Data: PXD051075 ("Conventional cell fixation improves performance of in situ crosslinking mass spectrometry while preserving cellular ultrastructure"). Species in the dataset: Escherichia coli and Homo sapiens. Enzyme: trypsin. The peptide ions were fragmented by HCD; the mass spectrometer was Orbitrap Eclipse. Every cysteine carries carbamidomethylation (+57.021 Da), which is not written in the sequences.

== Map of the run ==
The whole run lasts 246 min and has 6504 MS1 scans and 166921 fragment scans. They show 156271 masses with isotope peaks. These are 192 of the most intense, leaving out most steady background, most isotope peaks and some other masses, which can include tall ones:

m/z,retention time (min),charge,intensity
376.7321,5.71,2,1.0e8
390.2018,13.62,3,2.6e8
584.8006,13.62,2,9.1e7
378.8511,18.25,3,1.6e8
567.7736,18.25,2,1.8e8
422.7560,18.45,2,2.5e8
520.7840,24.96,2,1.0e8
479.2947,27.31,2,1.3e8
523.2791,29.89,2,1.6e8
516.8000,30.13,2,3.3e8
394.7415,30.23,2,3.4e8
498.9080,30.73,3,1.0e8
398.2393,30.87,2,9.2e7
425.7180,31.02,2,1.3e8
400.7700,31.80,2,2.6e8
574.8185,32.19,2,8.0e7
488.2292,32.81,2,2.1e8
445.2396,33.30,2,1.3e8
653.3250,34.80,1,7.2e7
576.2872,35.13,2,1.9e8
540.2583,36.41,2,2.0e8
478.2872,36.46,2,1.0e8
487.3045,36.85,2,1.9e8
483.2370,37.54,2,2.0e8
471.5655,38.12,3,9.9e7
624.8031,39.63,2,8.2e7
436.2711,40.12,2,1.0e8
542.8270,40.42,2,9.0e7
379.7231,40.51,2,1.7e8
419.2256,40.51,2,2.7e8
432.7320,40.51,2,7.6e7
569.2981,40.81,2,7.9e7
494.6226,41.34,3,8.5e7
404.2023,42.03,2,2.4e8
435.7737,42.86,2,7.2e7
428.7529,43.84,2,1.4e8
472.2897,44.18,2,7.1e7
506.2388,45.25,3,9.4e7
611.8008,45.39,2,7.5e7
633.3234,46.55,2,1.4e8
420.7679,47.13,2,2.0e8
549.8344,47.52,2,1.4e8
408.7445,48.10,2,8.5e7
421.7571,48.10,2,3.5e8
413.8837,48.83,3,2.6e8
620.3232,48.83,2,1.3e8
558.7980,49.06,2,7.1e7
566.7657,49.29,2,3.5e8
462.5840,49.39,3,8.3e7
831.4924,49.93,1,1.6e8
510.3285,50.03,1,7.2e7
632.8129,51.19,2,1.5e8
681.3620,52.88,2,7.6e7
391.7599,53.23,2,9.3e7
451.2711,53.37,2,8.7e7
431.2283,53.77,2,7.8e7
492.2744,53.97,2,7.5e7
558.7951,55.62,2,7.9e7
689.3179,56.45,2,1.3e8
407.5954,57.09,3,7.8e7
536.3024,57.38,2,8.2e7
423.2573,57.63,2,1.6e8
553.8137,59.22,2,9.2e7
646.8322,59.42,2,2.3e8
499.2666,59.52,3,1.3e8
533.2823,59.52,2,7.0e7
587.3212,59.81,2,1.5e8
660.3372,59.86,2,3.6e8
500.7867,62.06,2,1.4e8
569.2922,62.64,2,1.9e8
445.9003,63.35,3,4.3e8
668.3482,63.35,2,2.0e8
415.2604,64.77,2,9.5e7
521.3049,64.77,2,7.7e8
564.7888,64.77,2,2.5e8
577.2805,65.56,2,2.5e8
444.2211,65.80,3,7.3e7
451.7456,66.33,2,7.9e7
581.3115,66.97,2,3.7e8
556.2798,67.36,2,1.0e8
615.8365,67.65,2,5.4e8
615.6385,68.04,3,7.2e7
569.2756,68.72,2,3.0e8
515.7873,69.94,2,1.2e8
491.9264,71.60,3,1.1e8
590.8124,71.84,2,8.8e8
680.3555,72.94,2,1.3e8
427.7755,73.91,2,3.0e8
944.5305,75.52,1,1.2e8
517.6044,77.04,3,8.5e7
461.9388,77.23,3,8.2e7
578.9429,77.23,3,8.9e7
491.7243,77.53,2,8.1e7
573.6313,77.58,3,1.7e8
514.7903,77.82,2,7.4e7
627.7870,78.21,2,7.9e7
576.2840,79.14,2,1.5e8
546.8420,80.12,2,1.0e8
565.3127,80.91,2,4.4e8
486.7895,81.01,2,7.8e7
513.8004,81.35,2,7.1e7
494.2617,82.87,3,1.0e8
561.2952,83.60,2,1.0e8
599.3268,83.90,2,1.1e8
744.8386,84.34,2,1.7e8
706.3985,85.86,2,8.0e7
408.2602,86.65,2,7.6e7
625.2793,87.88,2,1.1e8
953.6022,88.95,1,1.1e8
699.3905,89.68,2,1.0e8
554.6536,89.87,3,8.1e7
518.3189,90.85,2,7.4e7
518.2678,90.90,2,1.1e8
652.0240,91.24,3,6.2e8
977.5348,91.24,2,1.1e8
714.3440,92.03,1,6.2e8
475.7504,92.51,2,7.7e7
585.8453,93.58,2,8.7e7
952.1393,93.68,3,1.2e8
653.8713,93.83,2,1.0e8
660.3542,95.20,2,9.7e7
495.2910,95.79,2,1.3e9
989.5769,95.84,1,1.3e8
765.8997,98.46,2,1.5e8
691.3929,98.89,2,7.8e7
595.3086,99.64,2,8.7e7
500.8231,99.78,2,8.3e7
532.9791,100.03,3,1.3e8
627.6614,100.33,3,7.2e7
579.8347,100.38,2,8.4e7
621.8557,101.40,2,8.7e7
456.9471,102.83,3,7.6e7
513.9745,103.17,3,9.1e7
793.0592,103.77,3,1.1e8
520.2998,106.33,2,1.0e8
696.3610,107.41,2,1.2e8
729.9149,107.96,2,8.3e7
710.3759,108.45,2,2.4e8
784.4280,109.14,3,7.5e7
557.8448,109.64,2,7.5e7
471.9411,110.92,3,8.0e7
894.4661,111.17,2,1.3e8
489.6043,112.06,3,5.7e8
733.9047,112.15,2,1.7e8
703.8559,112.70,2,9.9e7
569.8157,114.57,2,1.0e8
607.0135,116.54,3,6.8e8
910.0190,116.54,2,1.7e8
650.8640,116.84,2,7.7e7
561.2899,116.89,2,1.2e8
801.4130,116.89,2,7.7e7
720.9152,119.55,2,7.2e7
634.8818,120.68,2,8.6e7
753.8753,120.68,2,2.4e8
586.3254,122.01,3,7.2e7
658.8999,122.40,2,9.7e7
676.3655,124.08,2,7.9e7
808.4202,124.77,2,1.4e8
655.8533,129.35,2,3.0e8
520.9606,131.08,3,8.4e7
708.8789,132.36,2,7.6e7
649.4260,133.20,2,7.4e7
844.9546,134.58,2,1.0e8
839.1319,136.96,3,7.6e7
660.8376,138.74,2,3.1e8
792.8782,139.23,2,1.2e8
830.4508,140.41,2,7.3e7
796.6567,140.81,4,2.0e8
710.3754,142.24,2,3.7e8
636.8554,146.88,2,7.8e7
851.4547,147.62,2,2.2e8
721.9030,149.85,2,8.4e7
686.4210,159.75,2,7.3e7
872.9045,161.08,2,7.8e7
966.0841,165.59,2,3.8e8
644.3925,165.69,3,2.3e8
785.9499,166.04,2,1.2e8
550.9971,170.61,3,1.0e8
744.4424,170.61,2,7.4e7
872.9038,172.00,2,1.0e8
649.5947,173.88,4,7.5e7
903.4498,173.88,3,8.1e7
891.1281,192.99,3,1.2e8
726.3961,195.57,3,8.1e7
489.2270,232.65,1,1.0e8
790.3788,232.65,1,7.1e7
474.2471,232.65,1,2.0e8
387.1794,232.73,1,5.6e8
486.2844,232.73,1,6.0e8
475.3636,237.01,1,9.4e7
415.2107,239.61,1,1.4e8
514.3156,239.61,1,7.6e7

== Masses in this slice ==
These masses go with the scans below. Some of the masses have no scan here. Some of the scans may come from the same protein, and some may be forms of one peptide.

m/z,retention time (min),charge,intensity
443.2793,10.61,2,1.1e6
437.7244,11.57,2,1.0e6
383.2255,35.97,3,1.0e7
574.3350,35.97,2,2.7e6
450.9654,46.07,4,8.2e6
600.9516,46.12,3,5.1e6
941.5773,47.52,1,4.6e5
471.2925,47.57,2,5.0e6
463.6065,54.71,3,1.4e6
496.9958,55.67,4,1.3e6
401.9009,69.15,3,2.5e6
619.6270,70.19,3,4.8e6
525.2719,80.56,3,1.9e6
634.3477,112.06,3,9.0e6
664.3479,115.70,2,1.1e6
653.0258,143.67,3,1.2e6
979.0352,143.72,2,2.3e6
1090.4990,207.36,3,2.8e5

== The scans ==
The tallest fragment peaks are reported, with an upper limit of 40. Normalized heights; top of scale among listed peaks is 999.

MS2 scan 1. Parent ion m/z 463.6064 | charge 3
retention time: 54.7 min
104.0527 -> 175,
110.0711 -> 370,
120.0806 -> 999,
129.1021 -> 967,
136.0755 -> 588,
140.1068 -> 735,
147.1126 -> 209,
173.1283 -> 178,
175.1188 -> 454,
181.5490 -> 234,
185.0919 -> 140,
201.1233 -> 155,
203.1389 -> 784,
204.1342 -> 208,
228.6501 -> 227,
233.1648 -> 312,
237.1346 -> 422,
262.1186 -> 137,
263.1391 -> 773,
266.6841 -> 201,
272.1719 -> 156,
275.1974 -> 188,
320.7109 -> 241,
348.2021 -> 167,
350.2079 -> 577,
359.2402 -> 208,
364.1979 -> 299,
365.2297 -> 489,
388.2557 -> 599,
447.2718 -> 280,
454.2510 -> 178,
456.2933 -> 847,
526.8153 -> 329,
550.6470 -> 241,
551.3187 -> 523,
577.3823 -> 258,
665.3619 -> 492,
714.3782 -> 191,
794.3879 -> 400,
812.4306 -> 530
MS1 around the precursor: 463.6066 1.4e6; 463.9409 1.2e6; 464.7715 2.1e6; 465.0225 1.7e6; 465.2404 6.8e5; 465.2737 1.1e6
Candidate sequences:
* KVHVIFNYK[Propionyl]GK (85%)
* something else (15%)
Matched peaks: {"110.0711": "H immonium", "120.0806": "F immonium", "129.1021": "y1-H2O", "136.0755": "Y immonium", "147.1126": "y1", "204.1342": "y2", "348.2021": "b3-NH3", "365.2297": "b3", "388.2557": "y3", "447.2718": "b4-NH3", "551.3187": "y4", "577.3823": "b5", "665.3619": "y5", "812.4306": "y6"}

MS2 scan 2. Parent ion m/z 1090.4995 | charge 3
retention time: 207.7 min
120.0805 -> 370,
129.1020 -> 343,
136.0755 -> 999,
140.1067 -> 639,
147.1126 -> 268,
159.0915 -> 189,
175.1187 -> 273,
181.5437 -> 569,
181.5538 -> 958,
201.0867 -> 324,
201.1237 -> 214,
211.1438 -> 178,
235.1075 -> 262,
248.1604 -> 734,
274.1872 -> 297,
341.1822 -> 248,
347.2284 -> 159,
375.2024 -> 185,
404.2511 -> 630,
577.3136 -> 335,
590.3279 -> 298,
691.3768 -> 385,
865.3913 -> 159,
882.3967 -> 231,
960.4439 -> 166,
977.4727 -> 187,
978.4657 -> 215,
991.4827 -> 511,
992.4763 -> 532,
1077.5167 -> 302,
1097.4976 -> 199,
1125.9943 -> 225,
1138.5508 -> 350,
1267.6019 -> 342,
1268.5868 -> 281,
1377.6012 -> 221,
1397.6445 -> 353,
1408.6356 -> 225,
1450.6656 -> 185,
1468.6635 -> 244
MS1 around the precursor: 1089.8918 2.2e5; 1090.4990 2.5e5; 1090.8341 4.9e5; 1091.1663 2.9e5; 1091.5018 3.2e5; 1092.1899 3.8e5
Candidate sequences: no confident match

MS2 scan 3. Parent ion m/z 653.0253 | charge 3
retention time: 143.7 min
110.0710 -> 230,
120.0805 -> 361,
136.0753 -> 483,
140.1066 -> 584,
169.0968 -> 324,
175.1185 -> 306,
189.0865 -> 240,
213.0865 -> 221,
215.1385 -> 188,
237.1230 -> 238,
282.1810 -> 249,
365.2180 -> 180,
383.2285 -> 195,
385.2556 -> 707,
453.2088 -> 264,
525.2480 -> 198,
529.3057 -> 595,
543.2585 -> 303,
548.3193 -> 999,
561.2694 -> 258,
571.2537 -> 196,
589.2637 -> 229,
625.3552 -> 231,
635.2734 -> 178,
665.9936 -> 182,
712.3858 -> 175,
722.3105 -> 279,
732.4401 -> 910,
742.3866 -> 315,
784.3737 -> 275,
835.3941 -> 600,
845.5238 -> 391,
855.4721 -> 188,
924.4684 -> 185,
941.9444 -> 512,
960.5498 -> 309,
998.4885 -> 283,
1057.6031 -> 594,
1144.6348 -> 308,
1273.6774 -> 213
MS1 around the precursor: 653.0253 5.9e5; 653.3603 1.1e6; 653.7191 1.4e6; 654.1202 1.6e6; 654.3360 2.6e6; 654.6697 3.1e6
Candidate sequences:
* STPAITLESPDIK[Propionyl]YPLR (90%)
Matched peaks: {"136.0753": "Y immonium", "169.0968": "int. PA", "175.1185": "y1", "189.0865": "b2", "213.0865": "int. PD", "215.1385": "int. IT", "282.1810": "int. PAI", "383.2285": "int. TPAI", "385.2556": "y3", "529.3057": "y8^2+", "548.3193": "y4", "625.3552": "int. PAITLE", "732.4401": "y5", "845.5238": "y6", "960.5498": "y7", "1057.6031": "y8", "1144.6348": "y9", "1273.6774": "y10"}

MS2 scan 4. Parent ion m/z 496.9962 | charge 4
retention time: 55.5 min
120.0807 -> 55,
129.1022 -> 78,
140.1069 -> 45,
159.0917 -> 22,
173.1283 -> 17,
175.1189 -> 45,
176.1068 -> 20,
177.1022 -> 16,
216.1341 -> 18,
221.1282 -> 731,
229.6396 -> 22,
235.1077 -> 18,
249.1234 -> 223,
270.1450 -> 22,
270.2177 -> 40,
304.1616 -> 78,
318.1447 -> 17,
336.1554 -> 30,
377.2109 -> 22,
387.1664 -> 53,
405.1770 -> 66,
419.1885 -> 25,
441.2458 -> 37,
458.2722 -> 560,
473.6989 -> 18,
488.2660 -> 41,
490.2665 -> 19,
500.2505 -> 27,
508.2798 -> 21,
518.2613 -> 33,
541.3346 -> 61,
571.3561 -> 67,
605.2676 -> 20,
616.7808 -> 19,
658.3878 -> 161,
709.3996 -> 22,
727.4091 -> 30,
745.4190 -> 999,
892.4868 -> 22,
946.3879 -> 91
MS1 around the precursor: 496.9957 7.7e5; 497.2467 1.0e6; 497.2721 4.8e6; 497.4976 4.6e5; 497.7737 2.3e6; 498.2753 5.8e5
Candidate sequences:
* KIK[Propionyl]DPDASKPEDWDER (25%)
* K[Propionyl]IKDPDASKPEDWDER (15%)
* something else (60%)
Matched peaks (best match): {"159.0917": "W immonium", "175.1189": "y1", "304.1616": "y2", "377.2109": "b6^2+", "419.1885": "y3", "473.6989": "y7^2+", "541.3346": "b4", "605.2676": "y4", "616.7808": "y10^2+", "946.3879": "y7"}

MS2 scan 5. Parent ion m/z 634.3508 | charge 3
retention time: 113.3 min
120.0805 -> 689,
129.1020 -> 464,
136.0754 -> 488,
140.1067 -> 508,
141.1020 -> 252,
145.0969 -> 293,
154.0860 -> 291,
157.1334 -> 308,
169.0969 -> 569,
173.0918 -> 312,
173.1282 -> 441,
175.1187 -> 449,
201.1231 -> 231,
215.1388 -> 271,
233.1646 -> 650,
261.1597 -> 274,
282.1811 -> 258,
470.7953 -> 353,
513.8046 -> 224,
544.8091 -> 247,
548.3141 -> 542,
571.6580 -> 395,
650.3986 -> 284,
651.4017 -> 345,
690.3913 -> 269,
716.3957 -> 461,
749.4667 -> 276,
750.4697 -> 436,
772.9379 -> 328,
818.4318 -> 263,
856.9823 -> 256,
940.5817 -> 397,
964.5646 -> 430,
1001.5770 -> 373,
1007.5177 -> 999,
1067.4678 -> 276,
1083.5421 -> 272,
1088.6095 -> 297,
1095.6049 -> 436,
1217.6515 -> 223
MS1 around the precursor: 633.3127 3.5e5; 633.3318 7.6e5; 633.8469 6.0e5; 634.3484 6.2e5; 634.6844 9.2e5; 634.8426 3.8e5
Relative to scan 3, the neutral mass is about 56.02 Da lighter. Recurring here: that scan's y1 and y4. Moved by the same mass: scan 3's y8 to 1001.5770, y9 to 1088.6095, y10 to 1217.6515.
Candidate sequences:
* STPAITLESPDIKYPLR (99%)
Matched peaks: {"136.0754": "Y immonium", "175.1187": "y1", "282.1811": "int. PAI", "544.8091": "y9^2+", "548.3141": "y4", "571.6580": "y15^3+", "716.3957": "y12^2+", "772.9379": "y13^2+", "856.9823": "y15^2+", "1001.5770": "y8", "1088.6095": "y9", "1217.6515": "y10"}

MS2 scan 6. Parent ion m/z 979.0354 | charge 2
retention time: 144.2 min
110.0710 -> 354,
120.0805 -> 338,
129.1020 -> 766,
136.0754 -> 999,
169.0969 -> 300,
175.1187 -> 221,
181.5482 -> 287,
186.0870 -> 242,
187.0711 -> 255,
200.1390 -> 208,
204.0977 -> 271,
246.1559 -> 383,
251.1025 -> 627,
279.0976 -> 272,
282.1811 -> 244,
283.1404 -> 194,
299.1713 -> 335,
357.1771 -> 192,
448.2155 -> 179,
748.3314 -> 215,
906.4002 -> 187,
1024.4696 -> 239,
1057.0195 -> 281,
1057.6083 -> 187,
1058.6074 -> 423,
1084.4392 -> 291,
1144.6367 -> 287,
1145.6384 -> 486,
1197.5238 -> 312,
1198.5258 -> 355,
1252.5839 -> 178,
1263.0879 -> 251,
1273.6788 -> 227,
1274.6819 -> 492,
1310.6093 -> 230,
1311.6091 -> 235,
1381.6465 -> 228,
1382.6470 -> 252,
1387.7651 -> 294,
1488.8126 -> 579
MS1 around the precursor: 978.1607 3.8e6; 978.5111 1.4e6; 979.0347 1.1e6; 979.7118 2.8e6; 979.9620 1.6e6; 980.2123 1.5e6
Candidate sequences: none found

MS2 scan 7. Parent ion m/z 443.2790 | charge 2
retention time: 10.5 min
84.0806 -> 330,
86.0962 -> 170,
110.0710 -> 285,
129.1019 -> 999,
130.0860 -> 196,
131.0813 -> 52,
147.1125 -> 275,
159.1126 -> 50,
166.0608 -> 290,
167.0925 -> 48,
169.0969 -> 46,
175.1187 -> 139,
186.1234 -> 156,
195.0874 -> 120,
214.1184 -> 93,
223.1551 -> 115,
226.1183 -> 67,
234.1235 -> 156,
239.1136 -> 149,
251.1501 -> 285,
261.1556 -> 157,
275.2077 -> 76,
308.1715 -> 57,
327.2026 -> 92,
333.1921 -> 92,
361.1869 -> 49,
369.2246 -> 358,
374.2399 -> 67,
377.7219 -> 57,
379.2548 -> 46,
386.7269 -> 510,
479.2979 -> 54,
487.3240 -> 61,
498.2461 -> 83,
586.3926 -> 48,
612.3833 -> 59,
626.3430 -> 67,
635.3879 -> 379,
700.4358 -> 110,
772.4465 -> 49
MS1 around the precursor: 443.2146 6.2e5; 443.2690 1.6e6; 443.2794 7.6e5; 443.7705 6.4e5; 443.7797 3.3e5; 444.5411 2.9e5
Candidate sequences:
* GKNVLINK (99%)
Matched peaks: {"84.0806": "K-NH3 immonium", "86.0962": "L/I immonium", "129.1019": "y1-H2O", "130.0860": "y1-NH3", "147.1125": "y1", "169.0969": "b2-NH3", "186.1234": "b2", "261.1556": "y2", "374.2399": "y3", "487.3240": "y4", "586.3926": "y5", "700.4358": "y6"}
Looks chimeric with: IHGVGFKK, charge 2, m/z 443.27; its peaks: b2 251.1501, y2 275.2077, b3 308.1715, y4 479.2979, y6 635.3879, y7 772.4465

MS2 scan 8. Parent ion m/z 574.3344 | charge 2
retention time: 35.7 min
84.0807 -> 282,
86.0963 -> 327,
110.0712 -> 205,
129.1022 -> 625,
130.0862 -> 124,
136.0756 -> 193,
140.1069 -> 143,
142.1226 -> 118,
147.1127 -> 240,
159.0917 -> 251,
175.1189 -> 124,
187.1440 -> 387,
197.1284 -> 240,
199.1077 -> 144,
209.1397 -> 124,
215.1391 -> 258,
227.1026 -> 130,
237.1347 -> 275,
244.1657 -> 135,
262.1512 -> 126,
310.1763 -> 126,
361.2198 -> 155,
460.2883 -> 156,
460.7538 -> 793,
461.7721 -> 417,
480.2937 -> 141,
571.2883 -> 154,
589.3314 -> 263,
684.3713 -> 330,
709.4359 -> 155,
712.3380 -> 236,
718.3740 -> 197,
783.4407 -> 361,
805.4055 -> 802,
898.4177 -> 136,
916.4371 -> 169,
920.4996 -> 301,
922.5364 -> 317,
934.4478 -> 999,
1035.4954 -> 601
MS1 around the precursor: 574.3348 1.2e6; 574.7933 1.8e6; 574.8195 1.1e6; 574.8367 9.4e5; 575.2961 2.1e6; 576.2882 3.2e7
Against scan 1, this peptide measures about 241.14 Da lighter. Recurring here: that scan's y1. Shifted by that mass: that scan's y4 to 310.1763 (y2 here), y6 to 571.2883 (y4 here).
Candidate sequences:
* KVHVIFNYK (99%)
Matched peaks: {"84.0807": "K-NH3 immonium", "86.0963": "L/I immonium", "110.0712": "H immonium", "129.1022": "y1-H2O", "130.0862": "y1-NH3", "136.0756": "Y immonium", "147.1127": "y1", "310.1763": "y2", "460.7538": "y7^2+", "571.2883": "y4", "684.3713": "y5", "783.4407": "y6", "920.4996": "y7"}
Looks chimeric with: ITESEEVVSR, charge 2, m/z 574.79; its peaks: y1 175.1189, b2 215.1391, y2 262.1512, y3 361.2198, y4 460.2883, y5 589.3314, y6 718.3740, y7 805.4055, y8 934.4478, y9 1035.4954

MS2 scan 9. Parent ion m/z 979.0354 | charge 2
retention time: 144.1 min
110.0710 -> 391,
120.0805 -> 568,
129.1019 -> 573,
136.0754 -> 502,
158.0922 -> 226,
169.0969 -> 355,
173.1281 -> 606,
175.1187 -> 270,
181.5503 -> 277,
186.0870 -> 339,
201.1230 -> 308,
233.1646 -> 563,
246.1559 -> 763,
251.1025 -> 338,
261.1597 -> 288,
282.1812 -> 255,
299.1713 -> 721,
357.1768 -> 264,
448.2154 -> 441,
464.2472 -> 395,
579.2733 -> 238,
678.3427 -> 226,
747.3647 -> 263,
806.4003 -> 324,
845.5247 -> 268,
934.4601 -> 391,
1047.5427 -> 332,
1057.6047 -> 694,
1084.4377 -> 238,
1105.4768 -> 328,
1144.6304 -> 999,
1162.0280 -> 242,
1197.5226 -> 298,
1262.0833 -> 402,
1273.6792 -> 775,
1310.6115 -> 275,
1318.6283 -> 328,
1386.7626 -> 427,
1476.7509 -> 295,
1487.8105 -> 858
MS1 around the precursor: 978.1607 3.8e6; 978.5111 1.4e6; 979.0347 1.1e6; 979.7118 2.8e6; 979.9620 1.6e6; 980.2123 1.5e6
The same neutral mass as scan 3, in a different charge state and at about the same time. Recurring here: that scan's y1, y6, y8, y9 and y10.
Candidate sequences:
* STPAITLESPDIK[Propionyl]YPLR (80%)
* something else (20%)
Matched peaks: {"136.0754": "Y immonium", "158.0922": "y1-NH3", "175.1187": "y1", "282.1812": "int. PAI", "357.1768": "b4", "845.5247": "y6", "1057.6047": "y8", "1144.6304": "y9", "1273.6792": "y10", "1386.7626": "y11", "1487.8105": "y12"}

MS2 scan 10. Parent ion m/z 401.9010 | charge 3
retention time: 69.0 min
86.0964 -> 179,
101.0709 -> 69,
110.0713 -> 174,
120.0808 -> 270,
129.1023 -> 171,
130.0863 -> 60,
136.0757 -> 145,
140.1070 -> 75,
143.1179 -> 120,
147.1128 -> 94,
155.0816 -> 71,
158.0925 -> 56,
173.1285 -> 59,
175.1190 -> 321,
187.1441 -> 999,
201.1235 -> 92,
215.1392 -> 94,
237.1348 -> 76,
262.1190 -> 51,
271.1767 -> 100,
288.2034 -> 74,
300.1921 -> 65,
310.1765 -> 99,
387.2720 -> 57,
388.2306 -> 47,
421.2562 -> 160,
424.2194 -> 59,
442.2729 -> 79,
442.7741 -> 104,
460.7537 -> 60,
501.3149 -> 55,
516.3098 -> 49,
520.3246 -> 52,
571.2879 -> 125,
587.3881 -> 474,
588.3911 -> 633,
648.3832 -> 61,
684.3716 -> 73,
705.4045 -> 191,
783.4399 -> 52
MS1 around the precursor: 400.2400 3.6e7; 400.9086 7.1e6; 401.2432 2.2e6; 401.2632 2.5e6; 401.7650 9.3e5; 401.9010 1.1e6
Against scan 8, the neutral mass is about 56.03 Da heavier. Recurring here: scan 8's y1, y2, y4, y5, y6 and y7^2+.
Candidate sequences:
* K[Propionyl]VHVIFNYK (85%)
* something else (15%)
Matched peaks: {"86.0964": "L/I immonium", "110.0713": "H immonium", "120.0808": "F immonium", "129.1023": "y1-H2O", "130.0863": "y1-NH3", "136.0757": "Y immonium", "147.1128": "y1", "310.1765": "y2", "421.2562": "b3", "424.2194": "y3", "460.7537": "y7^2+", "520.3246": "b4", "571.2879": "y4", "684.3716": "y5", "783.4399": "y6"}

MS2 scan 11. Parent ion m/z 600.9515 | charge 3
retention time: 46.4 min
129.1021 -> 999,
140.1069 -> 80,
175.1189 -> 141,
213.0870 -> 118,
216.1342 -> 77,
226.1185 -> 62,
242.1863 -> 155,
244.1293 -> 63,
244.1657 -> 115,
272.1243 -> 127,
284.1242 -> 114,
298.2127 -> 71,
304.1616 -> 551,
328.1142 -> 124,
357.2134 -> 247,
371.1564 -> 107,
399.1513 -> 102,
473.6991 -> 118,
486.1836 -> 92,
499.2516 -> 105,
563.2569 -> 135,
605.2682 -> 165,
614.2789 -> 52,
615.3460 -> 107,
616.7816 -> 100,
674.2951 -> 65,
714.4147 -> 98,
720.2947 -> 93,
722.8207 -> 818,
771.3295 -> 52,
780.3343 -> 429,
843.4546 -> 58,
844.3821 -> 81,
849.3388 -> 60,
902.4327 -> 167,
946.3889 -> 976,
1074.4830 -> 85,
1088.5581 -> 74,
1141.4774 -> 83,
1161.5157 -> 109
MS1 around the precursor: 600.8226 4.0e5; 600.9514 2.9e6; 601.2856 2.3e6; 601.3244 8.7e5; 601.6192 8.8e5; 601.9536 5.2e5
Candidate sequences:
* IKDPDASKPEDWDER (99%)
Matched peaks: {"175.1189": "y1", "213.0870": "int. DP", "216.1342": "int. SK", "242.1863": "b2", "244.1293": "int. KD", "284.1242": "int. PDA", "304.1616": "y2", "328.1142": "int. DPD", "357.2134": "b3", "371.1564": "int. PDAS", "399.1513": "int. DPDA", "473.6991": "y7^2+", "499.2516": "int. PDASK", "563.2569": "y14^3+", "605.2682": "y4", "616.7816": "y10^2+", "674.2951": "y11^2+", "720.2947": "y5", "722.8207": "y12^2+", "771.3295": "y13-H2O^2+", "780.3343": "y13^2+", "844.3821": "y14^2+", "849.3388": "y6", "946.3889": "y7", "1074.4830": "y8", "1161.5157": "y9"}
Looks chimeric with: LGSTEVASNVPK, charge 2, m/z 601.33; its peaks: y2 244.1657, y6 615.3460, y7 714.4147, y8 843.4546, y11 1088.5581

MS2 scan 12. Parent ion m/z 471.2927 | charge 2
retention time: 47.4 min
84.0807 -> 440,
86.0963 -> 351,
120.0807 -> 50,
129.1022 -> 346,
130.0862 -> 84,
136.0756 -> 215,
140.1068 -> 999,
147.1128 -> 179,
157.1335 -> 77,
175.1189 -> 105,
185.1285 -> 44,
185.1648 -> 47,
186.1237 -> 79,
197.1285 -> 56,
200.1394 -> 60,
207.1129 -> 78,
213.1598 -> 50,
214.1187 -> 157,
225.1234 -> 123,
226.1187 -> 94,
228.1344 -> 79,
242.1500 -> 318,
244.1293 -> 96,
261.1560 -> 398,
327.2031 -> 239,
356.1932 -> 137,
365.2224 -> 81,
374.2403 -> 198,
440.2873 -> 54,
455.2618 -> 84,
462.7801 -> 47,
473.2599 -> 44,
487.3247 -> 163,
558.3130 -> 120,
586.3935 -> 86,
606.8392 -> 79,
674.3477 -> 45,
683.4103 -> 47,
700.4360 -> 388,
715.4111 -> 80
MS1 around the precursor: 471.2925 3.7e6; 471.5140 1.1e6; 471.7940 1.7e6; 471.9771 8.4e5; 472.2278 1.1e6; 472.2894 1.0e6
Compared with scan 7, the neutral mass is about 56.03 Da heavier. Recurring here: that scan's y1, y2, y3, y4, y5 and y6. Shifted by that mass: that scan's b2 to 242.1500.
Candidate sequences:
* GK[Propionyl]NVLINK (90%)
Matched peaks: {"84.0807": "K-NH3 immonium", "86.0963": "L/I immonium", "129.1022": "y1-H2O", "130.0862": "y1-NH3", "147.1128": "y1", "185.1648": "int. VL-CO", "186.1237": "int. NV-CO", "213.1598": "int. VL", "214.1187": "int. NV", "225.1234": "b2-NH3", "228.1344": "b4^2+", "242.1500": "b2", "244.1293": "y2-NH3", "261.1560": "y2", "327.2031": "int. NVL", "356.1932": "b3", "374.2403": "y3", "440.2873": "int. NVLI", "455.2618": "b4", "462.7801": "precursor-NH3^2+", "487.3247": "y4", "586.3935": "y5", "683.4103": "y6-NH3", "700.4360": "y6"}

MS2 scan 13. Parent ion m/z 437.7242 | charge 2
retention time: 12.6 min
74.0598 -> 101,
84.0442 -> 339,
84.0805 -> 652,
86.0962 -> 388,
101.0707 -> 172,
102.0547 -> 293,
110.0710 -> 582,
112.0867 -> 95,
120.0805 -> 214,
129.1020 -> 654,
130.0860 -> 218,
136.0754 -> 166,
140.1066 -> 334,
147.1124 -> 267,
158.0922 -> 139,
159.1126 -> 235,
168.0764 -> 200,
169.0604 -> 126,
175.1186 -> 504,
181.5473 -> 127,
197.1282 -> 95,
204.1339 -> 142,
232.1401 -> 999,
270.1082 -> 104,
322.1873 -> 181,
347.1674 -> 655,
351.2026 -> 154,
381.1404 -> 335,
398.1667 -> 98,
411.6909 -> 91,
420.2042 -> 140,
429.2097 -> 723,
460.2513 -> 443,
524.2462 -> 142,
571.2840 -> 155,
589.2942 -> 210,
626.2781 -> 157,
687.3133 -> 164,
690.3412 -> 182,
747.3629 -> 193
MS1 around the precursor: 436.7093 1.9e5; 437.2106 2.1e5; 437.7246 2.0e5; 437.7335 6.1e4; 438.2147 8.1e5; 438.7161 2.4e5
Candidate sequences:
* HK[Propionyl]SDFGK (65%)
* something else (35%)
Matched peaks: {"84.0805": "K-NH3 immonium", "110.0710": "H immonium", "120.0805": "F immonium", "129.1020": "y1-H2O", "130.0860": "y1-NH3", "147.1124": "y1", "204.1339": "y2", "322.1873": "b2", "351.2026": "y3", "429.2097": "precursor-NH3^2+", "524.2462": "b4"}

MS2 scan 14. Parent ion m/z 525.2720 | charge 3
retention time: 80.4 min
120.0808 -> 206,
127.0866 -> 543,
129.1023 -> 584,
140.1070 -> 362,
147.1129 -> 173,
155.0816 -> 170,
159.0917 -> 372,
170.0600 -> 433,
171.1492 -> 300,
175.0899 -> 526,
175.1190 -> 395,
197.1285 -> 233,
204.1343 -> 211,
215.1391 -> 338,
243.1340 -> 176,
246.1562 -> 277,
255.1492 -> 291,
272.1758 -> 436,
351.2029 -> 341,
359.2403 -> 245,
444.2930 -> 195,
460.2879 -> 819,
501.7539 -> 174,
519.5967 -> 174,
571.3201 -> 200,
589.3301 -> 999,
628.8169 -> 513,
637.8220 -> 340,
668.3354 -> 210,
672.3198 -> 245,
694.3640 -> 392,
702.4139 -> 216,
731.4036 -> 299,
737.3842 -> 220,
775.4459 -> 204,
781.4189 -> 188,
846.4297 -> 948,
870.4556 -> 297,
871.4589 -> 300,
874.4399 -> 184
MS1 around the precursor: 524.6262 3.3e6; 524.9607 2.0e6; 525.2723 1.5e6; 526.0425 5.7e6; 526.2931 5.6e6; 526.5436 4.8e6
Candidate sequences:
* WIESK[Propionyl]HK[Propionyl]SDFGK (85%)
* something else (15%)
Matched peaks: {"120.0808": "F immonium", "129.1023": "y1-H2O", "147.1129": "y1", "159.0917": "W immonium", "204.1343": "y2", "272.1758": "a2", "351.2029": "y3", "519.5967": "precursor-NH3^3+", "628.8169": "y10-H2O^2+", "637.8220": "y10^2+", "694.3640": "y11^2+", "737.3842": "y6", "874.4399": "y7"}

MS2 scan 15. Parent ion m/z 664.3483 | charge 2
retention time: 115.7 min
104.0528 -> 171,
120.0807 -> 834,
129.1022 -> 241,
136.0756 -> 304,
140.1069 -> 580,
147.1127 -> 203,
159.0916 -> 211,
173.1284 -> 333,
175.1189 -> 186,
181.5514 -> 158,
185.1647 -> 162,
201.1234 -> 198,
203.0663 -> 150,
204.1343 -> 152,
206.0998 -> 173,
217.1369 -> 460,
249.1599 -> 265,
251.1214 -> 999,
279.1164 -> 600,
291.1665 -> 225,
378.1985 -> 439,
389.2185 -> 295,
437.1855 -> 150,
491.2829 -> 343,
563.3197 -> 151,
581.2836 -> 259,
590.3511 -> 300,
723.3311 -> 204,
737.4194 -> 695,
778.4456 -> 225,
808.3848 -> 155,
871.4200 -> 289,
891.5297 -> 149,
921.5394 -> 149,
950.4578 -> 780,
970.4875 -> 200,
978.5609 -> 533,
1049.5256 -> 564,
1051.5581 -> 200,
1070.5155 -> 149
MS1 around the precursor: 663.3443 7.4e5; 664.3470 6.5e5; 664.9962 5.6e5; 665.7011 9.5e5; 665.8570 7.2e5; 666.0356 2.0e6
Candidate sequences:
* SDFGK[Propionyl]FVLSSGK (90%)
Matched peaks: {"120.0807": "F immonium", "129.1022": "y1-H2O", "147.1127": "y1", "203.0663": "b2", "204.1343": "y2", "291.1665": "y3", "378.1985": "y4", "389.2185": "int. FGK[Propionyl]", "491.2829": "y5", "563.3197": "y10^2+", "590.3511": "y6", "737.4194": "y7", "921.5394": "y8", "978.5609": "y9"}

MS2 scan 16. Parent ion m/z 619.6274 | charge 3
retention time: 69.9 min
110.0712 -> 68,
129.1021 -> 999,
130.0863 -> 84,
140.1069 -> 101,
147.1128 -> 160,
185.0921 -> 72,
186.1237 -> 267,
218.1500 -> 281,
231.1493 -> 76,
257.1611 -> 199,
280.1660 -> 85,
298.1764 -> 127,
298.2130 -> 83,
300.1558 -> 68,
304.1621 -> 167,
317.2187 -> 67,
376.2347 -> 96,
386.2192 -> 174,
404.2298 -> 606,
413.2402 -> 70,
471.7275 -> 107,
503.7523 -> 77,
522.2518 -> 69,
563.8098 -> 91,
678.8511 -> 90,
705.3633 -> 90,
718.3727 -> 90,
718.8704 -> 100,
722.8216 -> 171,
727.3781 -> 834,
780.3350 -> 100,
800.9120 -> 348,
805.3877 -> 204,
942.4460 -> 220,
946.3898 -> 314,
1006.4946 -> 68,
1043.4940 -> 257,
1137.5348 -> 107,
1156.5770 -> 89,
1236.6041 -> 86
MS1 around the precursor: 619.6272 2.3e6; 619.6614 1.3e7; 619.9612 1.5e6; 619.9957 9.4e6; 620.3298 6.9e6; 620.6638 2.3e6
Candidate sequences:
* IK[Propionyl]DPDASKPEDWDER (40%)
* something else (60%)
Matched peaks: {"298.2130": "b2", "304.1621": "y2", "413.2402": "b3", "722.8216": "y12^2+", "780.3350": "y13^2+", "946.3898": "y7"}

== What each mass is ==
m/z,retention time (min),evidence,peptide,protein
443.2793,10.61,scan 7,GKNVLINK,CALR
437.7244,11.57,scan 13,HK[Propionyl]SDFGK (uncertain),"CALR, if the peptide is right"
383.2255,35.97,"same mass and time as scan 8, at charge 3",KVHVIFNYK,CALR
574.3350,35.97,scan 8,KVHVIFNYK,CALR
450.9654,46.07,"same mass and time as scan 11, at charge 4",IKDPDASKPEDWDER,CALR
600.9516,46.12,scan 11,IKDPDASKPEDWDER,CALR
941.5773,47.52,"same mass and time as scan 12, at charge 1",GK[Propionyl]NVLINK,CALR
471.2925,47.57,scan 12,GK[Propionyl]NVLINK,CALR
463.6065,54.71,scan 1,KVHVIFNYK[Propionyl]GK,CALR
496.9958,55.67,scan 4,KIK[Propionyl]DPDASKPEDWDER (only a guess),"CALR, if the peptide is right"
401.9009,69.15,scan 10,K[Propionyl]VHVIFNYK,CALR
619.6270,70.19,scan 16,IK[Propionyl]DPDASKPEDWDER (only a guess),"CALR, if the peptide is right"
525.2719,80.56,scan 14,WIESK[Propionyl]HK[Propionyl]SDFGK,CALR
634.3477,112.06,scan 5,STPAITLESPDIKYPLR,CYB5R3
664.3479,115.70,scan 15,SDFGK[Propionyl]FVLSSGK,CALR
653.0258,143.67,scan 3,STPAITLESPDIK[Propionyl]YPLR,CYB5R3
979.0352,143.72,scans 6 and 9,STPAITLESPDIK[Propionyl]YPLR (uncertain),"CYB5R3, if the peptide is right"
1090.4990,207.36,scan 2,no label,-

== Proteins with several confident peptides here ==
- Scans 1, 7, 8, 10, 11, 12, 14 and 15: 6 peptides of Calreticulin (CALR, P27797). These scans cover residues 37-55, 143-159 and 208-222 of its 417 residues. Scans 4, 13 and 16 may belong here too.